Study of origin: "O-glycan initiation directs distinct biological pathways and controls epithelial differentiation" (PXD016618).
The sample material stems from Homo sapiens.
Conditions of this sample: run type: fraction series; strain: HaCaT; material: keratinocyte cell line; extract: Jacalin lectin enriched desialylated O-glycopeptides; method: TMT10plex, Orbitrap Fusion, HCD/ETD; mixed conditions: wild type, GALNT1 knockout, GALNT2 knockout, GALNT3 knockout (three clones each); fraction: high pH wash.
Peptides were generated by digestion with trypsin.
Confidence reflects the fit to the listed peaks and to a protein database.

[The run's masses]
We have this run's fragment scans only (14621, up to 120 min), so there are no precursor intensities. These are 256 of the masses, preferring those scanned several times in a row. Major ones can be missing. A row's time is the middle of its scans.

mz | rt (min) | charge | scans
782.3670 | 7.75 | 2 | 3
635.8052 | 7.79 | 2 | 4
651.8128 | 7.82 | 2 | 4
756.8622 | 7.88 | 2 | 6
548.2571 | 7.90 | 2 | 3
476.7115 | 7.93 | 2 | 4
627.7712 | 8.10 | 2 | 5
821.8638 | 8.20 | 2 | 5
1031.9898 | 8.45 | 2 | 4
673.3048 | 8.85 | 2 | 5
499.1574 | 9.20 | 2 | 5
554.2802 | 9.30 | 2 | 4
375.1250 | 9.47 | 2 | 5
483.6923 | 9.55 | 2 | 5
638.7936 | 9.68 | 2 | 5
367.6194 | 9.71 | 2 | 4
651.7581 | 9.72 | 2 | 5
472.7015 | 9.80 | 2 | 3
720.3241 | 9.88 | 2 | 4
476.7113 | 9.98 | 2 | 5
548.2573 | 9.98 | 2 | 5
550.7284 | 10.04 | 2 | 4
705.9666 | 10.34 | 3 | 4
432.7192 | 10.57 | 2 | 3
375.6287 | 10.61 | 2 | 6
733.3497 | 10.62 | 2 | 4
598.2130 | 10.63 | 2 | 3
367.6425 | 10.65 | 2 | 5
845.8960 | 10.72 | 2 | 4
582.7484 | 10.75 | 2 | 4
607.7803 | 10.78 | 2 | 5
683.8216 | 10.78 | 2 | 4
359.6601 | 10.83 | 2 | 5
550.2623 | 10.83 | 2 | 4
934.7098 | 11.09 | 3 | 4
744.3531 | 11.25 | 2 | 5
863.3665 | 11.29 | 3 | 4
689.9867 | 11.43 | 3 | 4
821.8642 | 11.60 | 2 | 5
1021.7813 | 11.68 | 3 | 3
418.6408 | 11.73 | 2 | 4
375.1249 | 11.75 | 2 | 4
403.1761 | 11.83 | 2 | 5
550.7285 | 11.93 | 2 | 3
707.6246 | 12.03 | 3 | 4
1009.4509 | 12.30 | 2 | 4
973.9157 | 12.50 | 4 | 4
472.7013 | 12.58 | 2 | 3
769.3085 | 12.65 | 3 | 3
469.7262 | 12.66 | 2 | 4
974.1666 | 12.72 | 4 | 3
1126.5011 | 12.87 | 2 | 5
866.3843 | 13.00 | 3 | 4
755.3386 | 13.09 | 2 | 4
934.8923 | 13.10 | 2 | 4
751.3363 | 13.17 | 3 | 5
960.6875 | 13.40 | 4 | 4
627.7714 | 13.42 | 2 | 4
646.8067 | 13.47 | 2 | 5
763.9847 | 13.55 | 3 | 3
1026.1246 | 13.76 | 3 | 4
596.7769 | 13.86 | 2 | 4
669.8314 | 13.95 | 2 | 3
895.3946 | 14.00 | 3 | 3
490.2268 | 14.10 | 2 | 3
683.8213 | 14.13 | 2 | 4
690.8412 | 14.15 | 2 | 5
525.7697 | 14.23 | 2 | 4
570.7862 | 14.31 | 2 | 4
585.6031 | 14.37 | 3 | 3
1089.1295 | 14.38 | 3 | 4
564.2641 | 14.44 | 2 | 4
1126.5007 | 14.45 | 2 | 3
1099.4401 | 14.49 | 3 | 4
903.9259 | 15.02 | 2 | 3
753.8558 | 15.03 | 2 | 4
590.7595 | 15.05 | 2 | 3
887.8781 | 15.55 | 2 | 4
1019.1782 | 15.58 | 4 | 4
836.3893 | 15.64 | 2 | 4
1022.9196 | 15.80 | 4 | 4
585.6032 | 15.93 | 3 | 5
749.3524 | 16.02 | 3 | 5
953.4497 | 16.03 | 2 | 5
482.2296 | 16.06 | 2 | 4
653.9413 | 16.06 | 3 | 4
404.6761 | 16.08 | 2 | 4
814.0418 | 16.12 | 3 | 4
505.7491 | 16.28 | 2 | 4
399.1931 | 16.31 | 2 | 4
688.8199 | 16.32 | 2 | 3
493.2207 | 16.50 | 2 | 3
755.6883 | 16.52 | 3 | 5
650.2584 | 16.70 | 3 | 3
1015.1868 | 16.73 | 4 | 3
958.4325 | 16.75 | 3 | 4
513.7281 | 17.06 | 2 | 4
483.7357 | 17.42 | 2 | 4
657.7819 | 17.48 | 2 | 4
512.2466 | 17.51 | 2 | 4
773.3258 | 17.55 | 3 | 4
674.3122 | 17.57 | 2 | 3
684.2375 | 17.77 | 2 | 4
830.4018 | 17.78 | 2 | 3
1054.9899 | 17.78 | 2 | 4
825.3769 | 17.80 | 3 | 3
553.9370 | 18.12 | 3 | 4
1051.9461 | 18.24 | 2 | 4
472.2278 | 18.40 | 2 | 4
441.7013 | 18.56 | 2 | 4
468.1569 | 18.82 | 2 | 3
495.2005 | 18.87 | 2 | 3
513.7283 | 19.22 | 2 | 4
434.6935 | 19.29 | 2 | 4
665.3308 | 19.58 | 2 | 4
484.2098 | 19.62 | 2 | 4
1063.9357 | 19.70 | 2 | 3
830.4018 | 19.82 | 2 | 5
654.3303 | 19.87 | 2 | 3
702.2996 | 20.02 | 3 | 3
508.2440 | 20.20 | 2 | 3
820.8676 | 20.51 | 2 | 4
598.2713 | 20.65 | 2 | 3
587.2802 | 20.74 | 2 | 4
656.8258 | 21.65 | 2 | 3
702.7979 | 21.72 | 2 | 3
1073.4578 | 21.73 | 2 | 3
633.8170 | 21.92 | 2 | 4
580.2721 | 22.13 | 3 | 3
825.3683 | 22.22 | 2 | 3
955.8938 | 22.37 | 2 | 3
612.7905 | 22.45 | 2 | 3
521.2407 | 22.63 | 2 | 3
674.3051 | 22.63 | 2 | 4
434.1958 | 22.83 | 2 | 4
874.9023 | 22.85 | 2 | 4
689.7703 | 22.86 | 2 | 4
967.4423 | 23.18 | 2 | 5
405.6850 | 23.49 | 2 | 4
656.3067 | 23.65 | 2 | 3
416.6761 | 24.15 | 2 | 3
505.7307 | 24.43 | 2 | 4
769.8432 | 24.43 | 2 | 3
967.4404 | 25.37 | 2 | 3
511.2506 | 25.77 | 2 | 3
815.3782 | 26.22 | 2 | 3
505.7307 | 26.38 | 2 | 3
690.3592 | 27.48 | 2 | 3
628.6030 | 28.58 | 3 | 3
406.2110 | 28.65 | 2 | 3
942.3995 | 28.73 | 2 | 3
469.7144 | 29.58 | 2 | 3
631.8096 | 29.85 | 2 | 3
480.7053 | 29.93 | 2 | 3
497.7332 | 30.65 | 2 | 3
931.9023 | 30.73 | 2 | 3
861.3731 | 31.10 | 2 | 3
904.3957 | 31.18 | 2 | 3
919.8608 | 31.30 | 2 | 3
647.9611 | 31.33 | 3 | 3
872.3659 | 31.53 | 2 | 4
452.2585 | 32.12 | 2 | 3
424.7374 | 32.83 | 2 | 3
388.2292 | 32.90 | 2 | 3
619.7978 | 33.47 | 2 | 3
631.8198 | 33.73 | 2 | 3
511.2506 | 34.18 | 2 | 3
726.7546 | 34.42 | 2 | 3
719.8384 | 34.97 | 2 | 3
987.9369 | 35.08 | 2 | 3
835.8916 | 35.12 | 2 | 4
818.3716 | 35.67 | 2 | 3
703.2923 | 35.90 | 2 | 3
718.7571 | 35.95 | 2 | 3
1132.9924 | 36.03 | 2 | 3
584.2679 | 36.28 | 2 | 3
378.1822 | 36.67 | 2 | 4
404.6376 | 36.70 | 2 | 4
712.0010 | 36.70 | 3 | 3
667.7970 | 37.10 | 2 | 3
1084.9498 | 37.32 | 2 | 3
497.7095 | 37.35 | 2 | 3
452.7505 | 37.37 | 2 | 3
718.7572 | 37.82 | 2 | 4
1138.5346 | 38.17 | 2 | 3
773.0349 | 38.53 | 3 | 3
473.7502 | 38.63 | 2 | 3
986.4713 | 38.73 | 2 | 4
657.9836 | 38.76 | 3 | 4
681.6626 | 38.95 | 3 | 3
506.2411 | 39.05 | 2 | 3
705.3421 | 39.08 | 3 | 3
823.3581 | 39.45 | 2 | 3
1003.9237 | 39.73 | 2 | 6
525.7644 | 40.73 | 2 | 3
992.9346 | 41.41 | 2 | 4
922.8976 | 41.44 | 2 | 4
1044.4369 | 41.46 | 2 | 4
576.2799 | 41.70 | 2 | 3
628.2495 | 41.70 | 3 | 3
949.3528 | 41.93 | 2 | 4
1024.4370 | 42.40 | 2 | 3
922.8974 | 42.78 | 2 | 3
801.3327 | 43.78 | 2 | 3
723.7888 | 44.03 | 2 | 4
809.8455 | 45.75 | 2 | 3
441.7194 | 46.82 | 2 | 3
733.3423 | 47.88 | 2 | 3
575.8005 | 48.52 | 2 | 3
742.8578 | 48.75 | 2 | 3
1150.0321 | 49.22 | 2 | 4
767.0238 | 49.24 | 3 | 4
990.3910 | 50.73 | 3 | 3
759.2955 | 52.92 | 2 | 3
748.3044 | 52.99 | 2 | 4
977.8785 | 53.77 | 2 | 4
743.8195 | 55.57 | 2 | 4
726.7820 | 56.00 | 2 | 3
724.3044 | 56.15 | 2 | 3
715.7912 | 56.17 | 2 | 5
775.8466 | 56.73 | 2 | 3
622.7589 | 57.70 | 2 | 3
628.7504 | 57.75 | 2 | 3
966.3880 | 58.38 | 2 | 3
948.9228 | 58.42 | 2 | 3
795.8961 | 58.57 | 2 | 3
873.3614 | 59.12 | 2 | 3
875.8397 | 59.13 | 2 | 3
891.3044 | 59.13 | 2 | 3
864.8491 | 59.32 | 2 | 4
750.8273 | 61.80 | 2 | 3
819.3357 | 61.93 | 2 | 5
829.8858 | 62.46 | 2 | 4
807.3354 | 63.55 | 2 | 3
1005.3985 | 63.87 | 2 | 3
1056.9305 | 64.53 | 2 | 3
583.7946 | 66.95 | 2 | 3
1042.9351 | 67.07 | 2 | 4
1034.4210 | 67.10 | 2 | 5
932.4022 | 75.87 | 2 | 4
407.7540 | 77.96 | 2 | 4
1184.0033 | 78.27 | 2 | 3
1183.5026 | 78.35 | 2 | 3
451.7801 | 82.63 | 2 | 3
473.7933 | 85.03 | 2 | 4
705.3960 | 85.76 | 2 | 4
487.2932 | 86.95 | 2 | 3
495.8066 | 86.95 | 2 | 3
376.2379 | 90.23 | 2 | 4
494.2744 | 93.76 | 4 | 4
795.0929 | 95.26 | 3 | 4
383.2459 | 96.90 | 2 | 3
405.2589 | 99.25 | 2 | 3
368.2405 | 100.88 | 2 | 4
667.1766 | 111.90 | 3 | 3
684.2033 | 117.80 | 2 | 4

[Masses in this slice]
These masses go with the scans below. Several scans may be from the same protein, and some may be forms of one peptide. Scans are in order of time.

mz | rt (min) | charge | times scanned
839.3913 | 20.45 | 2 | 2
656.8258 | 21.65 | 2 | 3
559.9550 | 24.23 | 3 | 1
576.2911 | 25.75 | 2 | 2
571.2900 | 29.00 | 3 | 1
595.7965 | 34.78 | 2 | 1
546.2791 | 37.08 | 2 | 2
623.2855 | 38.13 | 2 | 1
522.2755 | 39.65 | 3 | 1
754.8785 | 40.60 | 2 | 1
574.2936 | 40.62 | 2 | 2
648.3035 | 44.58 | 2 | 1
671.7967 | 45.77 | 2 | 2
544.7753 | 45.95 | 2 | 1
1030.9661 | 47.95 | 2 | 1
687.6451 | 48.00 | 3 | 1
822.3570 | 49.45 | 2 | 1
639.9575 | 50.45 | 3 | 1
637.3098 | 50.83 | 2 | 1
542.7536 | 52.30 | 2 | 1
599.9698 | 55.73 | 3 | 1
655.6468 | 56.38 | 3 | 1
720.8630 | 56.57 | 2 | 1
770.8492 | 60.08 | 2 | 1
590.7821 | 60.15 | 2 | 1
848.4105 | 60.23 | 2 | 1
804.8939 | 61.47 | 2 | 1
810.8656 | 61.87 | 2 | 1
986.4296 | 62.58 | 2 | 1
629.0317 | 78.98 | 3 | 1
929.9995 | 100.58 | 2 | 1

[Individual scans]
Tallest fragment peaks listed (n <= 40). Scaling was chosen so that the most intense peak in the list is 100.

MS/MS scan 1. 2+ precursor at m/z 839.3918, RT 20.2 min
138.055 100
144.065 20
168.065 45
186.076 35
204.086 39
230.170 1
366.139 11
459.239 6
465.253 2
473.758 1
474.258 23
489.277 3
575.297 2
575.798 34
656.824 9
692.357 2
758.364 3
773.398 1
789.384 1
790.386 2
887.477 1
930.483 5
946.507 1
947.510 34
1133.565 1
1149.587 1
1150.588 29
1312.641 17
Labelled peaks: none
Proposed sequence: not identified

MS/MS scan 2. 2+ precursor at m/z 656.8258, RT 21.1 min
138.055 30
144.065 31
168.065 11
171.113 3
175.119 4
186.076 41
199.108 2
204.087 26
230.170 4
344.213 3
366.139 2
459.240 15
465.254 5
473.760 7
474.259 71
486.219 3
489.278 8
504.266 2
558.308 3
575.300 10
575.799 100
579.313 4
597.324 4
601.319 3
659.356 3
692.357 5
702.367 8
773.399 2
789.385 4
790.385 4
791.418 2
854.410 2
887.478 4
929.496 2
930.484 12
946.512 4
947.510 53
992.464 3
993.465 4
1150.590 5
Labelled peaks:
175.119 y1
489.278 y5
344.213 b1
459.240 b2
558.308 b3
659.356 b4
773.399 b6
138.055 oxonium HexNAc fragment
144.065 oxonium HexNAc fragment
168.065 oxonium HexNAc-2H2O
186.076 oxonium HexNAc-H2O
204.087 oxonium HexNAc
366.139 oxonium HexHexNAc
474.259 Y0^2+
575.799 Y1^2+
947.510 Y0
1150.590 Y1
230.170 whole tag
Proposed sequence: [TMT6plex]-NDVT[Glycan:O-HexNAc1Hex1]GGR
Certainty: fairly confident, 90%
Also possible: none found
From: CD44 antigen (CD44, P16070)

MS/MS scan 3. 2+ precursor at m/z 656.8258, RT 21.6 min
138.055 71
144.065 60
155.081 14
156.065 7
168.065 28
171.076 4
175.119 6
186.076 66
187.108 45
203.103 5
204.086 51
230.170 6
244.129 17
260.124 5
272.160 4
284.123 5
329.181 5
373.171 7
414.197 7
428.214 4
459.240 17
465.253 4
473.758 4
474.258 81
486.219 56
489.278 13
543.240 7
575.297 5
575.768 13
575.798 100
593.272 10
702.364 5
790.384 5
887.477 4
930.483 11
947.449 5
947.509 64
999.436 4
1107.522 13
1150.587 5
Labelled peaks: none
Proposed sequence: unassigned

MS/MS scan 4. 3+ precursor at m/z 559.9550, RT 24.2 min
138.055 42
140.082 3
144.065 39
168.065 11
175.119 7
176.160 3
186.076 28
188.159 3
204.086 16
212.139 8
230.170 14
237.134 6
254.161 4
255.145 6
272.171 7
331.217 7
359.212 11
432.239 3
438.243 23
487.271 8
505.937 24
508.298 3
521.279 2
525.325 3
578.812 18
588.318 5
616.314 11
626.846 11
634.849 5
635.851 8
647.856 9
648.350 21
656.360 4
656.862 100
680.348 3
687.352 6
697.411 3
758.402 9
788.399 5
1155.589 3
Labelled peaks:
175.119 y1
272.171 y2
525.325 y4
697.411 y6
359.212 b1
487.271 b2
616.314 b3
687.352 b4
788.399 b5
521.279 b7^2+
254.161 y2-18
255.145 y2-17
508.298 y4-17
331.217 a1
588.318 a3
138.055 oxonium HexNAc fragment
144.065 oxonium HexNAc fragment
168.065 oxonium HexNAc-2H2O
186.076 oxonium HexNAc-H2O
204.086 oxonium HexNAc
438.243 Y0^3+
505.937 Y1^3+
656.862 Y0^2+
758.402 Y1^2+
230.170 whole tag
Proposed sequence: [TMT6plex]-EQEAT[Glycan:O-HexNAc1Hex1]PRPR
Certainty: fairly confident, 90%
Also possible: none found
From: Syndecan-1 (SDC1, P18827)

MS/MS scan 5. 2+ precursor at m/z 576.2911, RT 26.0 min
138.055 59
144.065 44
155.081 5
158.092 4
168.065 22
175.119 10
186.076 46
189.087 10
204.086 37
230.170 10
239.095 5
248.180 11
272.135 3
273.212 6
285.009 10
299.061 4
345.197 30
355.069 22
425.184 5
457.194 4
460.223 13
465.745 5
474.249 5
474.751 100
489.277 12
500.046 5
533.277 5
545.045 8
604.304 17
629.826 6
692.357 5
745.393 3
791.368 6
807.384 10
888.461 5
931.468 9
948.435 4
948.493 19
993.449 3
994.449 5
Labelled peaks:
175.119 y1
692.357 y6
807.384 y7
345.197 b1
460.223 b2
158.092 y1-17
230.170 whole tag
Proposed sequence: [TMT6plex]-DDSTLSER
Certainty: doubtful, 35%
Also possible: other (leaning, 65%)
From: Coiled-coil domain-containing protein 146 (CCDC146, Q8IYE0), if the peptide is right

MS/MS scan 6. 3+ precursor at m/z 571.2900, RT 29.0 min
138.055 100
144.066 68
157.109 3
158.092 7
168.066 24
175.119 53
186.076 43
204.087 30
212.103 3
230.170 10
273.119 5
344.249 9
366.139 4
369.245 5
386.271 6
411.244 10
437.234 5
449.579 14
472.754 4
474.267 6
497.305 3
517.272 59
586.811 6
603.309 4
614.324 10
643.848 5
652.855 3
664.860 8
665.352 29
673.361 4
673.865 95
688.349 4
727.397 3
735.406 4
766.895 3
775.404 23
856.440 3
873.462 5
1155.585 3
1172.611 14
Labelled peaks:
175.119 y1
474.267 y4
603.309 y5
386.271 b1
873.462 b5
437.234 b5^2+
472.754 b6^2+
1172.611 b8
586.811 b8^2+
157.109 y1-18
158.092 y1-17
273.119 y2-17
497.305 b2-17
727.397 b4-17
856.440 b5-17
1155.585 b8-17
138.055 oxonium HexNAc fragment
144.066 oxonium HexNAc fragment
168.066 oxonium HexNAc-2H2O
186.076 oxonium HexNAc-H2O
204.087 oxonium HexNAc
366.139 oxonium HexHexNAc
449.579 Y0^3+
517.272 Y1^3+
673.865 Y0^2+
775.404 Y1^2+
230.170 whole tag
Proposed sequence: [TMT6plex]-RQT[Glycan:O-HexNAc1Hex1]EEAIDR
Certainty: fairly confident, 90%
Also possible: none found
From: Dermatan-sulfate epimerase (DSE, Q9UL01)

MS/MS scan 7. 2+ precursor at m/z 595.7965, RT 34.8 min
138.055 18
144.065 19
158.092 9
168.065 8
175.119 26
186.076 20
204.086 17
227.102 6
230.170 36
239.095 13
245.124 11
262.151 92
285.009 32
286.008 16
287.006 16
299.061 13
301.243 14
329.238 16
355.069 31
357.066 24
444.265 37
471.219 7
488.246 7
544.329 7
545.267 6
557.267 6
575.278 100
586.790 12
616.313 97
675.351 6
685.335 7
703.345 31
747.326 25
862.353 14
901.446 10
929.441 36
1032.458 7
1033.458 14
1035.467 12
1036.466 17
Labelled peaks:
175.119 y1
262.151 y2
488.246 y4
575.278 y5
747.326 y7
862.353 y8
329.238 b1
444.265 b2
616.313 b4
703.345 b5
929.441 b7
158.092 y1-17
245.124 y2-17
471.219 y4-17
557.267 y5-18
685.335 b5-18
301.243 a1
675.351 a5
901.446 a7
586.790 parent-18^2+
227.102 internal-PE
230.170 whole tag
Proposed sequence: [TMT6plex]-VDGDSPESR
Certainty: confident, 99%
Also possible: none found
From: Integrin beta-4 (ITGB4, P16144)

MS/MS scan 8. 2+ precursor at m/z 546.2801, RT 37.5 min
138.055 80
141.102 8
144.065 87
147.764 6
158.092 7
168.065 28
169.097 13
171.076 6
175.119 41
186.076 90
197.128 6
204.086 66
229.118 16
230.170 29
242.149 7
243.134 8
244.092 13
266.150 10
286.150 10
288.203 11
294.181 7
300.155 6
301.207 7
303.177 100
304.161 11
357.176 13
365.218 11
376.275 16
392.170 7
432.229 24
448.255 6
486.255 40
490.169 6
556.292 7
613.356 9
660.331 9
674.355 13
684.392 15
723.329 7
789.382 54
Labelled peaks:
175.119 y1
303.177 y2
660.331 y5
432.229 b2
674.355 b4
789.382 b5
158.092 y1-17
286.150 y2-17
230.170 whole tag
Proposed sequence: [TMT6plex]-SDLEDQR
Certainty: fairly confident, 90%
Also possible: none found
From: Ras-related protein Rab-27A (RAB27A, P51159)

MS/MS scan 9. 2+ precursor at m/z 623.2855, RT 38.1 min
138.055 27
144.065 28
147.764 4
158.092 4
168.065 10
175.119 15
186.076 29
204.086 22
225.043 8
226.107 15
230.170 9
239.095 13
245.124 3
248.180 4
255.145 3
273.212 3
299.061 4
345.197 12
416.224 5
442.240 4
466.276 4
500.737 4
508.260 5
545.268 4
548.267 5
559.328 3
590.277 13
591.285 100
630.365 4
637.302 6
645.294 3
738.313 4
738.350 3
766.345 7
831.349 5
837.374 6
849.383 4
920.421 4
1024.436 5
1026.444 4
Labelled peaks:
175.119 y1
738.313 y6
345.197 b1
508.260 b2
637.302 b3
766.345 b4
158.092 y1-17
245.124 y2-17
416.224 y4-64
545.268 y5-64
837.374 y7-64
849.383 b5-64
920.421 b6-64
738.350 a4
591.285 parent-64^2+
230.170 whole tag
Proposed sequence: [TMT6plex]-DYEEM[Oxidation]ASR
Certainty: fairly confident, 90%
Also possible: none found
From: Protein PML (PML, P29590)

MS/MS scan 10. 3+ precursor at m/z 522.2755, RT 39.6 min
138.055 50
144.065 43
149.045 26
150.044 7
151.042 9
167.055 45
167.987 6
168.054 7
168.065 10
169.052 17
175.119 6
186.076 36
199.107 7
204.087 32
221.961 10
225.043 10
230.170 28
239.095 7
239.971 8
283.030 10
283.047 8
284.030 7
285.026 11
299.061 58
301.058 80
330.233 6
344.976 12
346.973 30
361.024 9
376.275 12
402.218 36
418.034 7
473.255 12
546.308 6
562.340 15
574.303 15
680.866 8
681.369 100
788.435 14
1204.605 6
Labelled peaks:
376.275 y1
562.340 y3
788.435 y5
402.218 b2
473.255 b3
574.303 b4
546.308 a4
138.055 oxonium HexNAc fragment
144.065 oxonium HexNAc fragment
168.065 oxonium HexNAc-2H2O
186.076 oxonium HexNAc-H2O
204.087 oxonium HexNAc
681.369 Y0^2+
199.107 internal-TP
230.170 whole tag
Proposed sequence: [TMT6plex]-GDAT[Glycan:O-HexNAc1]PEGEK[TMT6plex]
Certainty: fairly confident, 90%
Also possible: none found
From: Hypoxia up-regulated protein 1 (HYOU1, Q9Y4L1)

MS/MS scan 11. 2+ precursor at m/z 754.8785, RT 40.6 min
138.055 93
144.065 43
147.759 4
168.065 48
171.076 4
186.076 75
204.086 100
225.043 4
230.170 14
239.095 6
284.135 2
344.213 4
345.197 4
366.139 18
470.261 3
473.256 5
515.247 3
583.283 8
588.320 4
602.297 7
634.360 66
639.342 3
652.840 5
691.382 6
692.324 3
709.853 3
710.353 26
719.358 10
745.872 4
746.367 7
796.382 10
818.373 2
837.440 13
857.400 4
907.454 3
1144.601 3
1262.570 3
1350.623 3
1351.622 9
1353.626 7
Labelled peaks:
691.382 y4
907.454 y6
344.213 b1
473.256 b2
602.297 b3
818.373 b5
588.320 b6^2+
652.840 b7^2+
710.353 b8^2+
745.872 parent-18^2+
746.367 parent-17^2+
230.170 whole tag
Proposed sequence: [TMT6plex]-NEESEK[TMT6plex]EDA
Certainty: fairly confident, 90%
Also possible: none found
From: Large ribosomal subunit protein uL1m (MRPL1, Q9BYD6)

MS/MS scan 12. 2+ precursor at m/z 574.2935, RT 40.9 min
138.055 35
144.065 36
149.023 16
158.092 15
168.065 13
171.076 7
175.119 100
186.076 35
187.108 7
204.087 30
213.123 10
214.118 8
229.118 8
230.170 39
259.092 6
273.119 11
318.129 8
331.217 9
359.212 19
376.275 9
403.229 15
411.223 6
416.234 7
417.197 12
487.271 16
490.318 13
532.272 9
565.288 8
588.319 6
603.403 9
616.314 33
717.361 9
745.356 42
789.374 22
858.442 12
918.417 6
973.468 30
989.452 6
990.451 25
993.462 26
Labelled peaks:
175.119 y1
403.229 y3
532.272 y4
789.374 y7
359.212 b1
416.234 b2
487.271 b3
616.314 b4
745.356 b5
858.442 b6
973.468 b7
158.092 y1-17
273.119 y2-17
331.217 a1
588.319 a4
717.361 a5
565.288 parent-18^2+
229.118 internal-ID
259.092 internal-EE
230.170 whole tag
Proposed sequence: [TMT6plex]-EGAEEIDR
Certainty: confident, 99%
Also possible: none found
From: Pre-mRNA-splicing factor 38B (PRPF38B, Q5VTL8)

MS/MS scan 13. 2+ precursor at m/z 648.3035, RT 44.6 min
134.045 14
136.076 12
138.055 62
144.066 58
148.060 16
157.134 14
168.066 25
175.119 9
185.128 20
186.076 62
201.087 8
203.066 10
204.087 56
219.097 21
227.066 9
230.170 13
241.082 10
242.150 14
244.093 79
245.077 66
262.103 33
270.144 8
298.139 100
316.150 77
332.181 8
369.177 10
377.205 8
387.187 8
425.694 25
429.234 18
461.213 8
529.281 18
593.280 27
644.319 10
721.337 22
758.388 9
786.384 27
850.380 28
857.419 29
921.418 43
Labelled peaks:
134.045 y1
262.103 y2
377.205 b1
593.280 b3
721.337 b4
850.380 b5
921.418 b6
244.093 y2-18
245.077 y2-17
529.281 b3-64
786.384 b5-64
857.419 b6-64
230.170 whole tag
Proposed sequence: [TMT6plex]-M[Oxidation]TDQEAIQD
Certainty: confident, 99%
Also possible: none found
From: Nucleophosmin (NPM1, P06748)

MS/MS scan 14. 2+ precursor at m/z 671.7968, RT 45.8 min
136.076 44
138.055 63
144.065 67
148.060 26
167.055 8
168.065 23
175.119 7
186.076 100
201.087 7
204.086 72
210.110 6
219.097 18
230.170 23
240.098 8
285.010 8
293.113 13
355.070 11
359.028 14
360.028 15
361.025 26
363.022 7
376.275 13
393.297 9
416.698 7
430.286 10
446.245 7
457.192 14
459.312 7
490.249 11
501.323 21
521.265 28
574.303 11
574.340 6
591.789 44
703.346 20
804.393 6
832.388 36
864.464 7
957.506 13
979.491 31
Labelled peaks:
148.060 y1
219.097 y2
446.245 b2
574.303 b3
703.346 b4
832.388 b5
201.087 y2-18
804.393 a5
136.076 immonium Y
230.170 whole tag
Proposed sequence: [TMT6plex]-SEQEEYEAE
Certainty: confident, 99%
Also possible: none found
From: Unconventional myosin-Ic (MYO1C, O00159)

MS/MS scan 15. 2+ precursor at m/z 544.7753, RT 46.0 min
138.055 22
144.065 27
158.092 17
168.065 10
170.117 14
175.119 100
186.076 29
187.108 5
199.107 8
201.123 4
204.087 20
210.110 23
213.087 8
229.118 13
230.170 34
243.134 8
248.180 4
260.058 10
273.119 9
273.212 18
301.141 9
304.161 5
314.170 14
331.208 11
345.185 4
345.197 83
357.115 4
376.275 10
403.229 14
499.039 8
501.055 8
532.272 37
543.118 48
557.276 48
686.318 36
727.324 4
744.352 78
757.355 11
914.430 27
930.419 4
Labelled peaks:
175.119 y1
403.229 y3
532.272 y4
744.352 y6
345.197 b1
557.276 b3
686.318 b4
914.430 b6
158.092 y1-17
273.119 y2-17
727.324 y6-17
201.123 internal-LD-28
213.087 internal-PD
229.118 internal-LD
243.134 internal-EL
230.170 whole tag
Proposed sequence: [TMT6plex]-DPDELDR
Certainty: leaning, 80%
Also possible: other (doubtful, 20%)
From: Integrin beta-4 (ITGB4, P16144), if the peptide is right

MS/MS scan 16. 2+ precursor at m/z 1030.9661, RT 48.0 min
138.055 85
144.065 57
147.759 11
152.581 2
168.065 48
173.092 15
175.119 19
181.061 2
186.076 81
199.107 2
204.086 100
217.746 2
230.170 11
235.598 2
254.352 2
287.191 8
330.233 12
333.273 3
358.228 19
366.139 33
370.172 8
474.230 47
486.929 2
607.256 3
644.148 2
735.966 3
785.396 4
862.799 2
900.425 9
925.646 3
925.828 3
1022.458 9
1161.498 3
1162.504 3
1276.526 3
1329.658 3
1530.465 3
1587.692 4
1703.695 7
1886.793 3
Labelled peaks:
175.119 y1
474.230 y4
1161.498 y11
1276.526 y12
1703.695 y16
287.191 b1
358.228 b2
785.396 b6
900.425 b7
1587.692 b14
1886.793 b17
370.172 y3-17
330.233 a2
1022.458 parent-17^2+
230.170 whole tag
1162.504 y11 isotope
Proposed sequence: [TMT6plex]-GAPSQDDESGGIEDSPDR
Certainty: fairly confident, 90%
Also possible: none found
From: Band 4.1-like protein 1 (EPB41L1, Q9H4G0)

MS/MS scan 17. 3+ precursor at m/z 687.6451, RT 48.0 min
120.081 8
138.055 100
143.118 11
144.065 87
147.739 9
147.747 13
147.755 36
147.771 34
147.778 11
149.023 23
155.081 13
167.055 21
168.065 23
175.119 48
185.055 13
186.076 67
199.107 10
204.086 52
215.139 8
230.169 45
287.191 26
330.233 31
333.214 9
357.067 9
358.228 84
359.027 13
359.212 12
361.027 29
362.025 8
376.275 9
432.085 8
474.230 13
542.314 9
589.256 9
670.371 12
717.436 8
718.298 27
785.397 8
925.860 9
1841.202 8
The same neutral mass as scan 16, at another charge and at about the same time. The peaks in common include scan 16's b1, b2, b6, y1 and y4.
Labelled peaks:
175.119 y1
474.230 y4
589.256 y5
718.298 y6
287.191 b1
358.228 b2
542.314 b4
670.371 b5
785.397 b6
330.233 a2
230.169 whole tag
Proposed sequence: [TMT6plex]-GAPSQDDESGGIEDSPDR
Certainty: confident, 99%
Also possible: none found
From: Band 4.1-like protein 1 (EPB41L1, Q9H4G0)

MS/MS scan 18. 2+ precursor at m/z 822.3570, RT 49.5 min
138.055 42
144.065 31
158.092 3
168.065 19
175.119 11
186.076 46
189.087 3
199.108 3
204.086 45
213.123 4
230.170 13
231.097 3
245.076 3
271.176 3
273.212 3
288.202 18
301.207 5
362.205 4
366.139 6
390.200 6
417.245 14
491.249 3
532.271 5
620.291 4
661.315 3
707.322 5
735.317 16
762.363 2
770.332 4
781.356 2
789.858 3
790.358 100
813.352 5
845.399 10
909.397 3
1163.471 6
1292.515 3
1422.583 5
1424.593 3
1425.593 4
Labelled peaks:
175.119 y1
288.202 y2
417.245 y3
532.271 y4
661.315 y5
762.363 y6
909.397 y7
390.200 b1
491.249 b2
620.291 b3
735.317 b4
158.092 y1-17
271.176 y2-17
845.399 y7-64
1163.471 b8-64
1292.515 b9-64
362.205 a1
707.322 a4
790.358 parent-64^2+
813.352 parent-18^2+
230.170 whole tag
Proposed sequence: [TMT6plex]-C[Carbamidomethyl]TEDM[Oxidation]TEDELR
Certainty: confident, 99%
Also possible: none found
From: TAR DNA-binding protein 43 (TARDBP, Q13148)

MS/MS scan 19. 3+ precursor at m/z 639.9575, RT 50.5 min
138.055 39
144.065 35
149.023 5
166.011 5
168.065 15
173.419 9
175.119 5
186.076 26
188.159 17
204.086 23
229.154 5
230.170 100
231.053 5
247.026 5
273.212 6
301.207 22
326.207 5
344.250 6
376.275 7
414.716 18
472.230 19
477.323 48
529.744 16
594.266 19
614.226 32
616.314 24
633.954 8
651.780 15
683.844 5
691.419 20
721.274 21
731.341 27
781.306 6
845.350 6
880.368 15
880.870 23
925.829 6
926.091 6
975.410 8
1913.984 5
Labelled peaks:
376.275 y1
477.323 y2
691.419 y4
414.716 y5^2+
472.230 y6^2+
529.744 y7^2+
594.266 y8^2+
651.780 y9^2+
301.207 b1
616.314 b4
731.341 b5
975.410 b7
273.212 a1
344.250 a2
633.954 parent-18^3+
230.170 whole tag
Proposed sequence: [TMT6plex]-AAEDDEDDDVDTK[TMT6plex] plus a sodium ion in place of a proton (+21.982 Da), site not determined
Certainty: fairly confident, 90%
Also possible: none found
From: Prothymosin alpha (PTMA, P06454)

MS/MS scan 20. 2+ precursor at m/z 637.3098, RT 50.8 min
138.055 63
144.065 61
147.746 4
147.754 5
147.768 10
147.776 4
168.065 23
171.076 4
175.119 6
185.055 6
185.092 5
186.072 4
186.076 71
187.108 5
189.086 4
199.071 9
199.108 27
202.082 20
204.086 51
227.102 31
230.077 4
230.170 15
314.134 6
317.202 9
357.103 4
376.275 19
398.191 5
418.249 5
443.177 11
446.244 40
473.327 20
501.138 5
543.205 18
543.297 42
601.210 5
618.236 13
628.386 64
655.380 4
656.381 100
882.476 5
Labelled peaks:
618.236 y6
317.202 b1
446.244 b2
543.297 b3
656.381 b4
882.476 b6
601.210 y6-17
418.249 a2
628.386 a4
314.134 internal-PES
543.205 internal-PESND
230.170 whole tag
Proposed sequence: [TMT6plex]-SEPIPESNDG
Certainty: confident, 99%
Also possible: none found
From: Protein disulfide-isomerase A3 (PDIA3, P30101)

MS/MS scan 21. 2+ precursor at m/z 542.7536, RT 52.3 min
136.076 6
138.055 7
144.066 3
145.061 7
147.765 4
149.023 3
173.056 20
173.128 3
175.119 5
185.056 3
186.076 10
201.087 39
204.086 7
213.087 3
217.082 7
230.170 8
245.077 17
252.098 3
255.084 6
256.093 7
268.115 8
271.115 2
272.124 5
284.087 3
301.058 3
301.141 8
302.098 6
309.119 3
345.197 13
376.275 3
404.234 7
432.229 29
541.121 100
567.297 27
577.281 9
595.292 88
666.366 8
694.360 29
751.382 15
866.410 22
Labelled peaks:
345.197 b1
432.229 b2
595.292 b3
694.360 b4
751.382 b5
866.410 b6
201.087 y2-18
577.281 b3-18
404.234 a2
567.297 a3
666.366 a4
145.061 internal-GD-28
173.056 internal-GD
217.082 internal-DE-28
245.077 internal-DE
272.124 internal-VGD
284.087 internal-GDE-18
302.098 internal-GDE
136.076 immonium Y
230.170 whole tag
Proposed sequence: [TMT6plex]-DSYVGDEA
Certainty: confident, 98%
Also possible: none found
From: Actin, cytoplasmic 2 (ACTG1, P63261) (or a close relative)

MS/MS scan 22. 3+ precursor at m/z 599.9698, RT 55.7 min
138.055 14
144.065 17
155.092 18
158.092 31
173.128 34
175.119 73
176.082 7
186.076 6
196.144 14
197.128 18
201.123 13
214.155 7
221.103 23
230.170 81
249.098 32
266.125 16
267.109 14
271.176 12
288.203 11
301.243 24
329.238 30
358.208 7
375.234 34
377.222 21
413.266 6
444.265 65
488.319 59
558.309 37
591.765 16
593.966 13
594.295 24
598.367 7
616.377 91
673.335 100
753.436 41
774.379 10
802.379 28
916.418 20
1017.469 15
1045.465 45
Labelled peaks:
175.119 y1
288.203 y2
375.234 y3
488.319 y4
616.377 y5
753.436 y6
377.222 y6^2+
329.238 b1
444.265 b2
558.309 b3
673.335 b4
802.379 b5
916.418 b6
1045.465 b7
591.765 b8^2+
158.092 y1-17
271.176 y2-17
358.208 y3-17
598.367 y5-18
301.243 a1
774.379 a5
1017.469 a7
593.966 parent-18^3+
594.295 parent-17^3+
173.128 internal-LS-28
201.123 internal-LS
249.098 internal-EH-18
266.125 internal-HQ
267.109 internal-EH
230.170 whole tag
Proposed sequence: [TMT6plex]-VDNDENEHQLSLR
Certainty: confident, 99%
Also possible: none found
From: Nucleophosmin (NPM1, P06748)

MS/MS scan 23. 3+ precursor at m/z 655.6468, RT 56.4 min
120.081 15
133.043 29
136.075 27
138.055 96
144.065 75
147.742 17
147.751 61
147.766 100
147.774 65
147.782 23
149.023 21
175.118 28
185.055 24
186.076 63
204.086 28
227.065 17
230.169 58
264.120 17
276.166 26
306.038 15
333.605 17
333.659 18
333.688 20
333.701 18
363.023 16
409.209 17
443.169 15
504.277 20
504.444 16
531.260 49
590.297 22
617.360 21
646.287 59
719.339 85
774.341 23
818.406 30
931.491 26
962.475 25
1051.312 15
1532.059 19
Labelled peaks:
175.118 y1
276.166 y2
504.277 y4
617.360 y5
962.475 y8
531.260 b3
646.287 b4
774.341 b5
230.169 whole tag
Proposed sequence: [TMT6plex]-DGEDQTQDTELVETR
Certainty: confident, 99%
Also possible: none found
From: HLA class I histocompatibility antigen, A alpha chain (HLA-A, P04439) (or a close relative)

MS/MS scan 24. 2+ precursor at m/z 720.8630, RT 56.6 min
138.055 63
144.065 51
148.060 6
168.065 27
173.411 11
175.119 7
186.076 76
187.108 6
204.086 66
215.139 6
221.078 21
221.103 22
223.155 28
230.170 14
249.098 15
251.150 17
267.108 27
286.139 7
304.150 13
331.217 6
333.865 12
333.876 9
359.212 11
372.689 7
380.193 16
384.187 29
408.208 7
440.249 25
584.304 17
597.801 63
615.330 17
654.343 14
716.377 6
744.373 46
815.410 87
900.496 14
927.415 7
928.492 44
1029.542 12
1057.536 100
Labelled peaks:
384.187 y3
359.212 b1
615.330 b3
744.373 b4
815.410 b5
928.492 b6
1057.536 b7
597.801 b8^2+
654.343 b9^2+
331.217 a1
716.377 a4
900.496 a6
1029.542 a7
223.155 internal-HI-28
249.098 internal-EH-18
251.150 internal-HI
267.108 internal-EH
380.193 internal-IEH
230.170 whole tag
Proposed sequence: [TMT6plex]-EQQEAIEHID
Certainty: confident, 99%
Also possible: none found
From: Protein SET (SET, Q01105) (or a close relative)

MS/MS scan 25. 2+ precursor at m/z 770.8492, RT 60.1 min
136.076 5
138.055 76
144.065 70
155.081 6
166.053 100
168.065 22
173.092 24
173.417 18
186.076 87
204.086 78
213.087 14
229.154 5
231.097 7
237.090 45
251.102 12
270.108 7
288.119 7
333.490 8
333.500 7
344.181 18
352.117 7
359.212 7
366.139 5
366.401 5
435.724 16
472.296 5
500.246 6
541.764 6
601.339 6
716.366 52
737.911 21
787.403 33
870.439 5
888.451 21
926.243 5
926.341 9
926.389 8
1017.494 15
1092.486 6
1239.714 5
Labelled peaks:
166.053 y1
237.090 y2
352.117 y3
359.212 b1
472.296 b2
601.339 b3
716.366 b4
787.403 b5
888.451 b6
1017.494 b7
173.092 y2-64
288.119 y3-64
870.439 b6-18
Proposed sequence: [TMT6plex]-ELEDATETADAM[Oxidation]
Certainty: confident, 99%
Also possible: none found
From: Myosin-9 (MYH9, P35579)

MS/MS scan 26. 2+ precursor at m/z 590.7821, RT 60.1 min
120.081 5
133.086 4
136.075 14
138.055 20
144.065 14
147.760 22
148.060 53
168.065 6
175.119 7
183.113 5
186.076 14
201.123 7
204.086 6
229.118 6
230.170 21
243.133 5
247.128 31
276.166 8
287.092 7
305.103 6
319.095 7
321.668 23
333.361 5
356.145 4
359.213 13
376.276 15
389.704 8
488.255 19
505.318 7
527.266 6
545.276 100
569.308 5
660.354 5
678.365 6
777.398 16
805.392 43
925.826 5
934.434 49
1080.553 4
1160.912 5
Labelled peaks:
148.060 y1
247.128 y2
359.213 b1
488.255 b2
545.276 b3
805.392 b5
934.434 b6
229.118 y2-18
527.266 b3-18
777.398 a5
136.075 immonium Y
230.170 whole tag
Proposed sequence: [TMT6plex]-EEGPYEVE
Certainty: confident, 99%
Also possible: none found
From: Filamin-A (FLNA, P21333)

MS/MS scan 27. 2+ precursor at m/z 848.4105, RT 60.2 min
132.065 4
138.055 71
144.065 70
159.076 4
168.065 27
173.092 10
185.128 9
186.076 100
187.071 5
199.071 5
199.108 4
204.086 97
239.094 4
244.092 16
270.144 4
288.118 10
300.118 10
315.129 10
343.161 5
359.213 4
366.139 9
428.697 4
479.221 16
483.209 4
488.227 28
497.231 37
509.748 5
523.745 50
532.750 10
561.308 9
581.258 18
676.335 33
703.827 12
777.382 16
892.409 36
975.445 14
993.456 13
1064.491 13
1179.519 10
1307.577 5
Labelled peaks:
359.213 b1
561.308 b3
676.335 b4
777.382 b5
892.409 b6
993.456 b7
1064.491 b8
1179.519 b9
1307.577 b10
159.076 y2-18
975.445 b7-18
Proposed sequence: [TMT6plex]-ETTDTDTADQVIAS
Certainty: confident, 99%
Also possible: none found
From: Alpha-actinin-4 (ACTN4, O43707)

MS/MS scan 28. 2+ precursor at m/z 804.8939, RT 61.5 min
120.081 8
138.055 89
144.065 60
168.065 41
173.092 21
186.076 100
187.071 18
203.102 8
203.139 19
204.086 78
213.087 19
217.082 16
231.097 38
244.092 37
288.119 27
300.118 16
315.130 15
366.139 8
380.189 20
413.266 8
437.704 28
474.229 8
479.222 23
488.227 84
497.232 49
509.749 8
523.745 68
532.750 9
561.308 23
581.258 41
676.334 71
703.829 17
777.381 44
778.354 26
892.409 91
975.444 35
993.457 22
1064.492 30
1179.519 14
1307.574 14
Compared with scan 27, this peptide measures about 87.03 Da lighter. The peaks in common include that scan's b3, b4, b5, b6, b7, b8, b9 and b10.
Labelled peaks:
203.139 y2
561.308 b3
676.334 b4
777.381 b5
892.409 b6
993.457 b7
1064.492 b8
1179.519 b9
1307.574 b10
975.444 b7-18
288.119 internal-DTA
315.130 internal-ADQ
Proposed sequence: [TMT6plex]-ETTDTDTADQVIA
Certainty: confident, 99%
Also possible: none found
From: Alpha-actinin-4 (ACTN4, O43707)

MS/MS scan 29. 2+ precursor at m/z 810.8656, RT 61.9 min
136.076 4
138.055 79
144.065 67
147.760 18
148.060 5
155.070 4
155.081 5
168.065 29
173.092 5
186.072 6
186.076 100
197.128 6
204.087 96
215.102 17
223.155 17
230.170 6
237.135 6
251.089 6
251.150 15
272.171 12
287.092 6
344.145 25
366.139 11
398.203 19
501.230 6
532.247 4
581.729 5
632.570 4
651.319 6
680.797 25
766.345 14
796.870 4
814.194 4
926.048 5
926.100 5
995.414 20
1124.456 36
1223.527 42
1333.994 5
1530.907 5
Labelled peaks:
148.060 y1
398.203 y3
651.319 b3
766.345 b4
995.414 b6
1124.456 b7
1223.527 b8
680.797 b9^2+
344.145 internal-DEV
136.076 immonium Y
230.170 whole tag
Proposed sequence: [TMT6plex]-EYEDNDEVHIE
Certainty: confident, 99%
Also possible: none found
From: Cleavage and polyadenylation specificity factor subunit 3 (CPSF3, Q9UKF6)

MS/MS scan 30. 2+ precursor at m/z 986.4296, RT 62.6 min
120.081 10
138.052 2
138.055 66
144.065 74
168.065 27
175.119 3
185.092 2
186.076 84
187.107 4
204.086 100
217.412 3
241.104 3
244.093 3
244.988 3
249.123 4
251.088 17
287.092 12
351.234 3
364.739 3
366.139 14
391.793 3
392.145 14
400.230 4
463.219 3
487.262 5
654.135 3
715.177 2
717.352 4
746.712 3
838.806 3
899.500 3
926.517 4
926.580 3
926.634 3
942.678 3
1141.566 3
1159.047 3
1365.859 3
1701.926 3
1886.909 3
Labelled peaks: none
Proposed sequence: none found

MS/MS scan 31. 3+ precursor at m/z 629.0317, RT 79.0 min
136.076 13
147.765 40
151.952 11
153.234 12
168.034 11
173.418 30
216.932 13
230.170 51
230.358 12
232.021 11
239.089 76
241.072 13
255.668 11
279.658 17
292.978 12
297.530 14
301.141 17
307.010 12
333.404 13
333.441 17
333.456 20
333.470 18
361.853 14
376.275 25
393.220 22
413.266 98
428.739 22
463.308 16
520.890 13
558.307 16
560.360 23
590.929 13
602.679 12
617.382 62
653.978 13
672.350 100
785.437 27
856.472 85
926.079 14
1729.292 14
Labelled peaks:
376.275 y1
463.308 y2
560.360 y3
617.382 y4
558.307 b4
672.350 b6
785.437 b7
856.472 b8
230.170 whole tag
Proposed sequence: [TMT6plex]-EAGAGGLAIAVEGPSK[TMT6plex]
Certainty: confident, 99%
Also possible: none found
From: Filamin-A (FLNA, P21333)

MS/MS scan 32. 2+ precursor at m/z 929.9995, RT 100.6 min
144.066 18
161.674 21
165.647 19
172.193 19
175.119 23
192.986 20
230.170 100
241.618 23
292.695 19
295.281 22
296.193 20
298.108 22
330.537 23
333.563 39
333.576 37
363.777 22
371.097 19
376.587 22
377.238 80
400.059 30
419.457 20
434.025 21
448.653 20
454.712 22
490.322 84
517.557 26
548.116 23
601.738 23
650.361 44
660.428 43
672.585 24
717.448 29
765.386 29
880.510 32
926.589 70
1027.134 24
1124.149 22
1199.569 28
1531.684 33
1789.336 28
Labelled peaks:
175.119 y1
650.361 y5
765.386 y6
1199.569 y10
377.238 b1
490.322 b2
660.428 b4
717.448 b5
880.510 b6
230.170 whole tag
Proposed sequence: [TMT6plex]-FIAVGYVDDTQFVR
Certainty: confident, 99%
Also possible: none found
From: HLA class I histocompatibility antigen, A alpha chain (HLA-A, P04439)

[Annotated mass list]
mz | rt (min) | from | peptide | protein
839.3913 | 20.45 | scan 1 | no label | -
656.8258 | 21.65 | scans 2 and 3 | [TMT6plex]-NDVT[Glycan:O-HexNAc1Hex1]GGR | CD44
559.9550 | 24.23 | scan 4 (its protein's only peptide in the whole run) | [TMT6plex]-EQEAT[Glycan:O-HexNAc1Hex1]PRPR | SDC1 (rests on one peptide)
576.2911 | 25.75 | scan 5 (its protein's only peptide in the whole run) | [TMT6plex]-DDSTLSER (only a guess) | CCDC146, if the peptide is right (rests on one peptide)
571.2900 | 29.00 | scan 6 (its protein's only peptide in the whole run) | [TMT6plex]-RQT[Glycan:O-HexNAc1Hex1]EEAIDR | DSE (rests on one peptide)
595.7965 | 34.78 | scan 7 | [TMT6plex]-VDGDSPESR | ITGB4
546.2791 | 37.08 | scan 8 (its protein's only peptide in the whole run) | [TMT6plex]-SDLEDQR | RAB27A (rests on one peptide)
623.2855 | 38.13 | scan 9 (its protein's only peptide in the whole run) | [TMT6plex]-DYEEM[Oxidation]ASR | PML (rests on one peptide)
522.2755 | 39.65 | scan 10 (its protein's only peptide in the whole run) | [TMT6plex]-GDAT[Glycan:O-HexNAc1]PEGEK[TMT6plex] | HYOU1 (rests on one peptide)
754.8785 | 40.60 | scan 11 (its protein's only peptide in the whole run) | [TMT6plex]-NEESEK[TMT6plex]EDA | MRPL1 (rests on one peptide)
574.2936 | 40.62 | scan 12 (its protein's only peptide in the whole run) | [TMT6plex]-EGAEEIDR | PRPF38B (rests on one peptide)
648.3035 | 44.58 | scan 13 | [TMT6plex]-M[Oxidation]TDQEAIQD | NPM1
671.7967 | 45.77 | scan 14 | [TMT6plex]-SEQEEYEAE | MYO1C
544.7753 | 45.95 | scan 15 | [TMT6plex]-DPDELDR (uncertain) | ITGB4, if the peptide is right
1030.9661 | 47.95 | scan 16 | [TMT6plex]-GAPSQDDESGGIEDSPDR | EPB41L1
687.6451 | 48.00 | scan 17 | [TMT6plex]-GAPSQDDESGGIEDSPDR | EPB41L1
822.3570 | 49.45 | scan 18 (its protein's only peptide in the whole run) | [TMT6plex]-C[Carbamidomethyl]TEDM[Oxidation]TEDELR | TARDBP (rests on one peptide)
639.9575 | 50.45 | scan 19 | [TMT6plex]-AAEDDEDDDVDTK[TMT6plex] + a sodium ion in place of a proton (+21.982 Da) (site open) | PTMA
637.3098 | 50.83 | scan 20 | [TMT6plex]-SEPIPESNDG | PDIA3
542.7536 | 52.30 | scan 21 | [TMT6plex]-DSYVGDEA | ACTG1 (or a close relative)
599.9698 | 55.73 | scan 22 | [TMT6plex]-VDNDENEHQLSLR | NPM1
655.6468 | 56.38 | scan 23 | [TMT6plex]-DGEDQTQDTELVETR | HLA-A (or a close relative)
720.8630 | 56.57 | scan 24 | [TMT6plex]-EQQEAIEHID | SET (or a close relative)
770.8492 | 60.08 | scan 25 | [TMT6plex]-ELEDATETADAM[Oxidation] | MYH9
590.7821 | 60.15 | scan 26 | [TMT6plex]-EEGPYEVE | FLNA
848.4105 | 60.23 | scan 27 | [TMT6plex]-ETTDTDTADQVIAS | ACTN4
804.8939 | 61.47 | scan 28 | [TMT6plex]-ETTDTDTADQVIA | ACTN4
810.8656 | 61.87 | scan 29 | [TMT6plex]-EYEDNDEVHIE | CPSF3
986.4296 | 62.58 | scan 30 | no label | -
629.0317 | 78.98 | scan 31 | [TMT6plex]-EAGAGGLAIAVEGPSK[TMT6plex] | FLNA
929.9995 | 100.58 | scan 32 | [TMT6plex]-FIAVGYVDDTQFVR | HLA-A

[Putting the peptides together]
- Scans 13 and 22: 2 peptides of Nucleophosmin (NPM1, P06748). These scans cover residues 33-45 and 278-286 of its 294 residues.
- Scans 23 and 32: 2 peptides of HLA class I histocompatibility antigen, A alpha chain (HLA-A, P04439). These scans cover residues 46-59 and 244-258 of its 365 residues. 1 of the peptides could also come from a close relative.
- Scans 26 and 31: 2 peptides of Filamin-A (FLNA, P21333). These scans cover residues 1037-1044 and 2265-2280 of its 2647 residues.
- Scans 27 and 28: 2 peptides of Alpha-actinin-4 (ACTN4, O43707). These scans cover residues 838-851 of its 911 residues.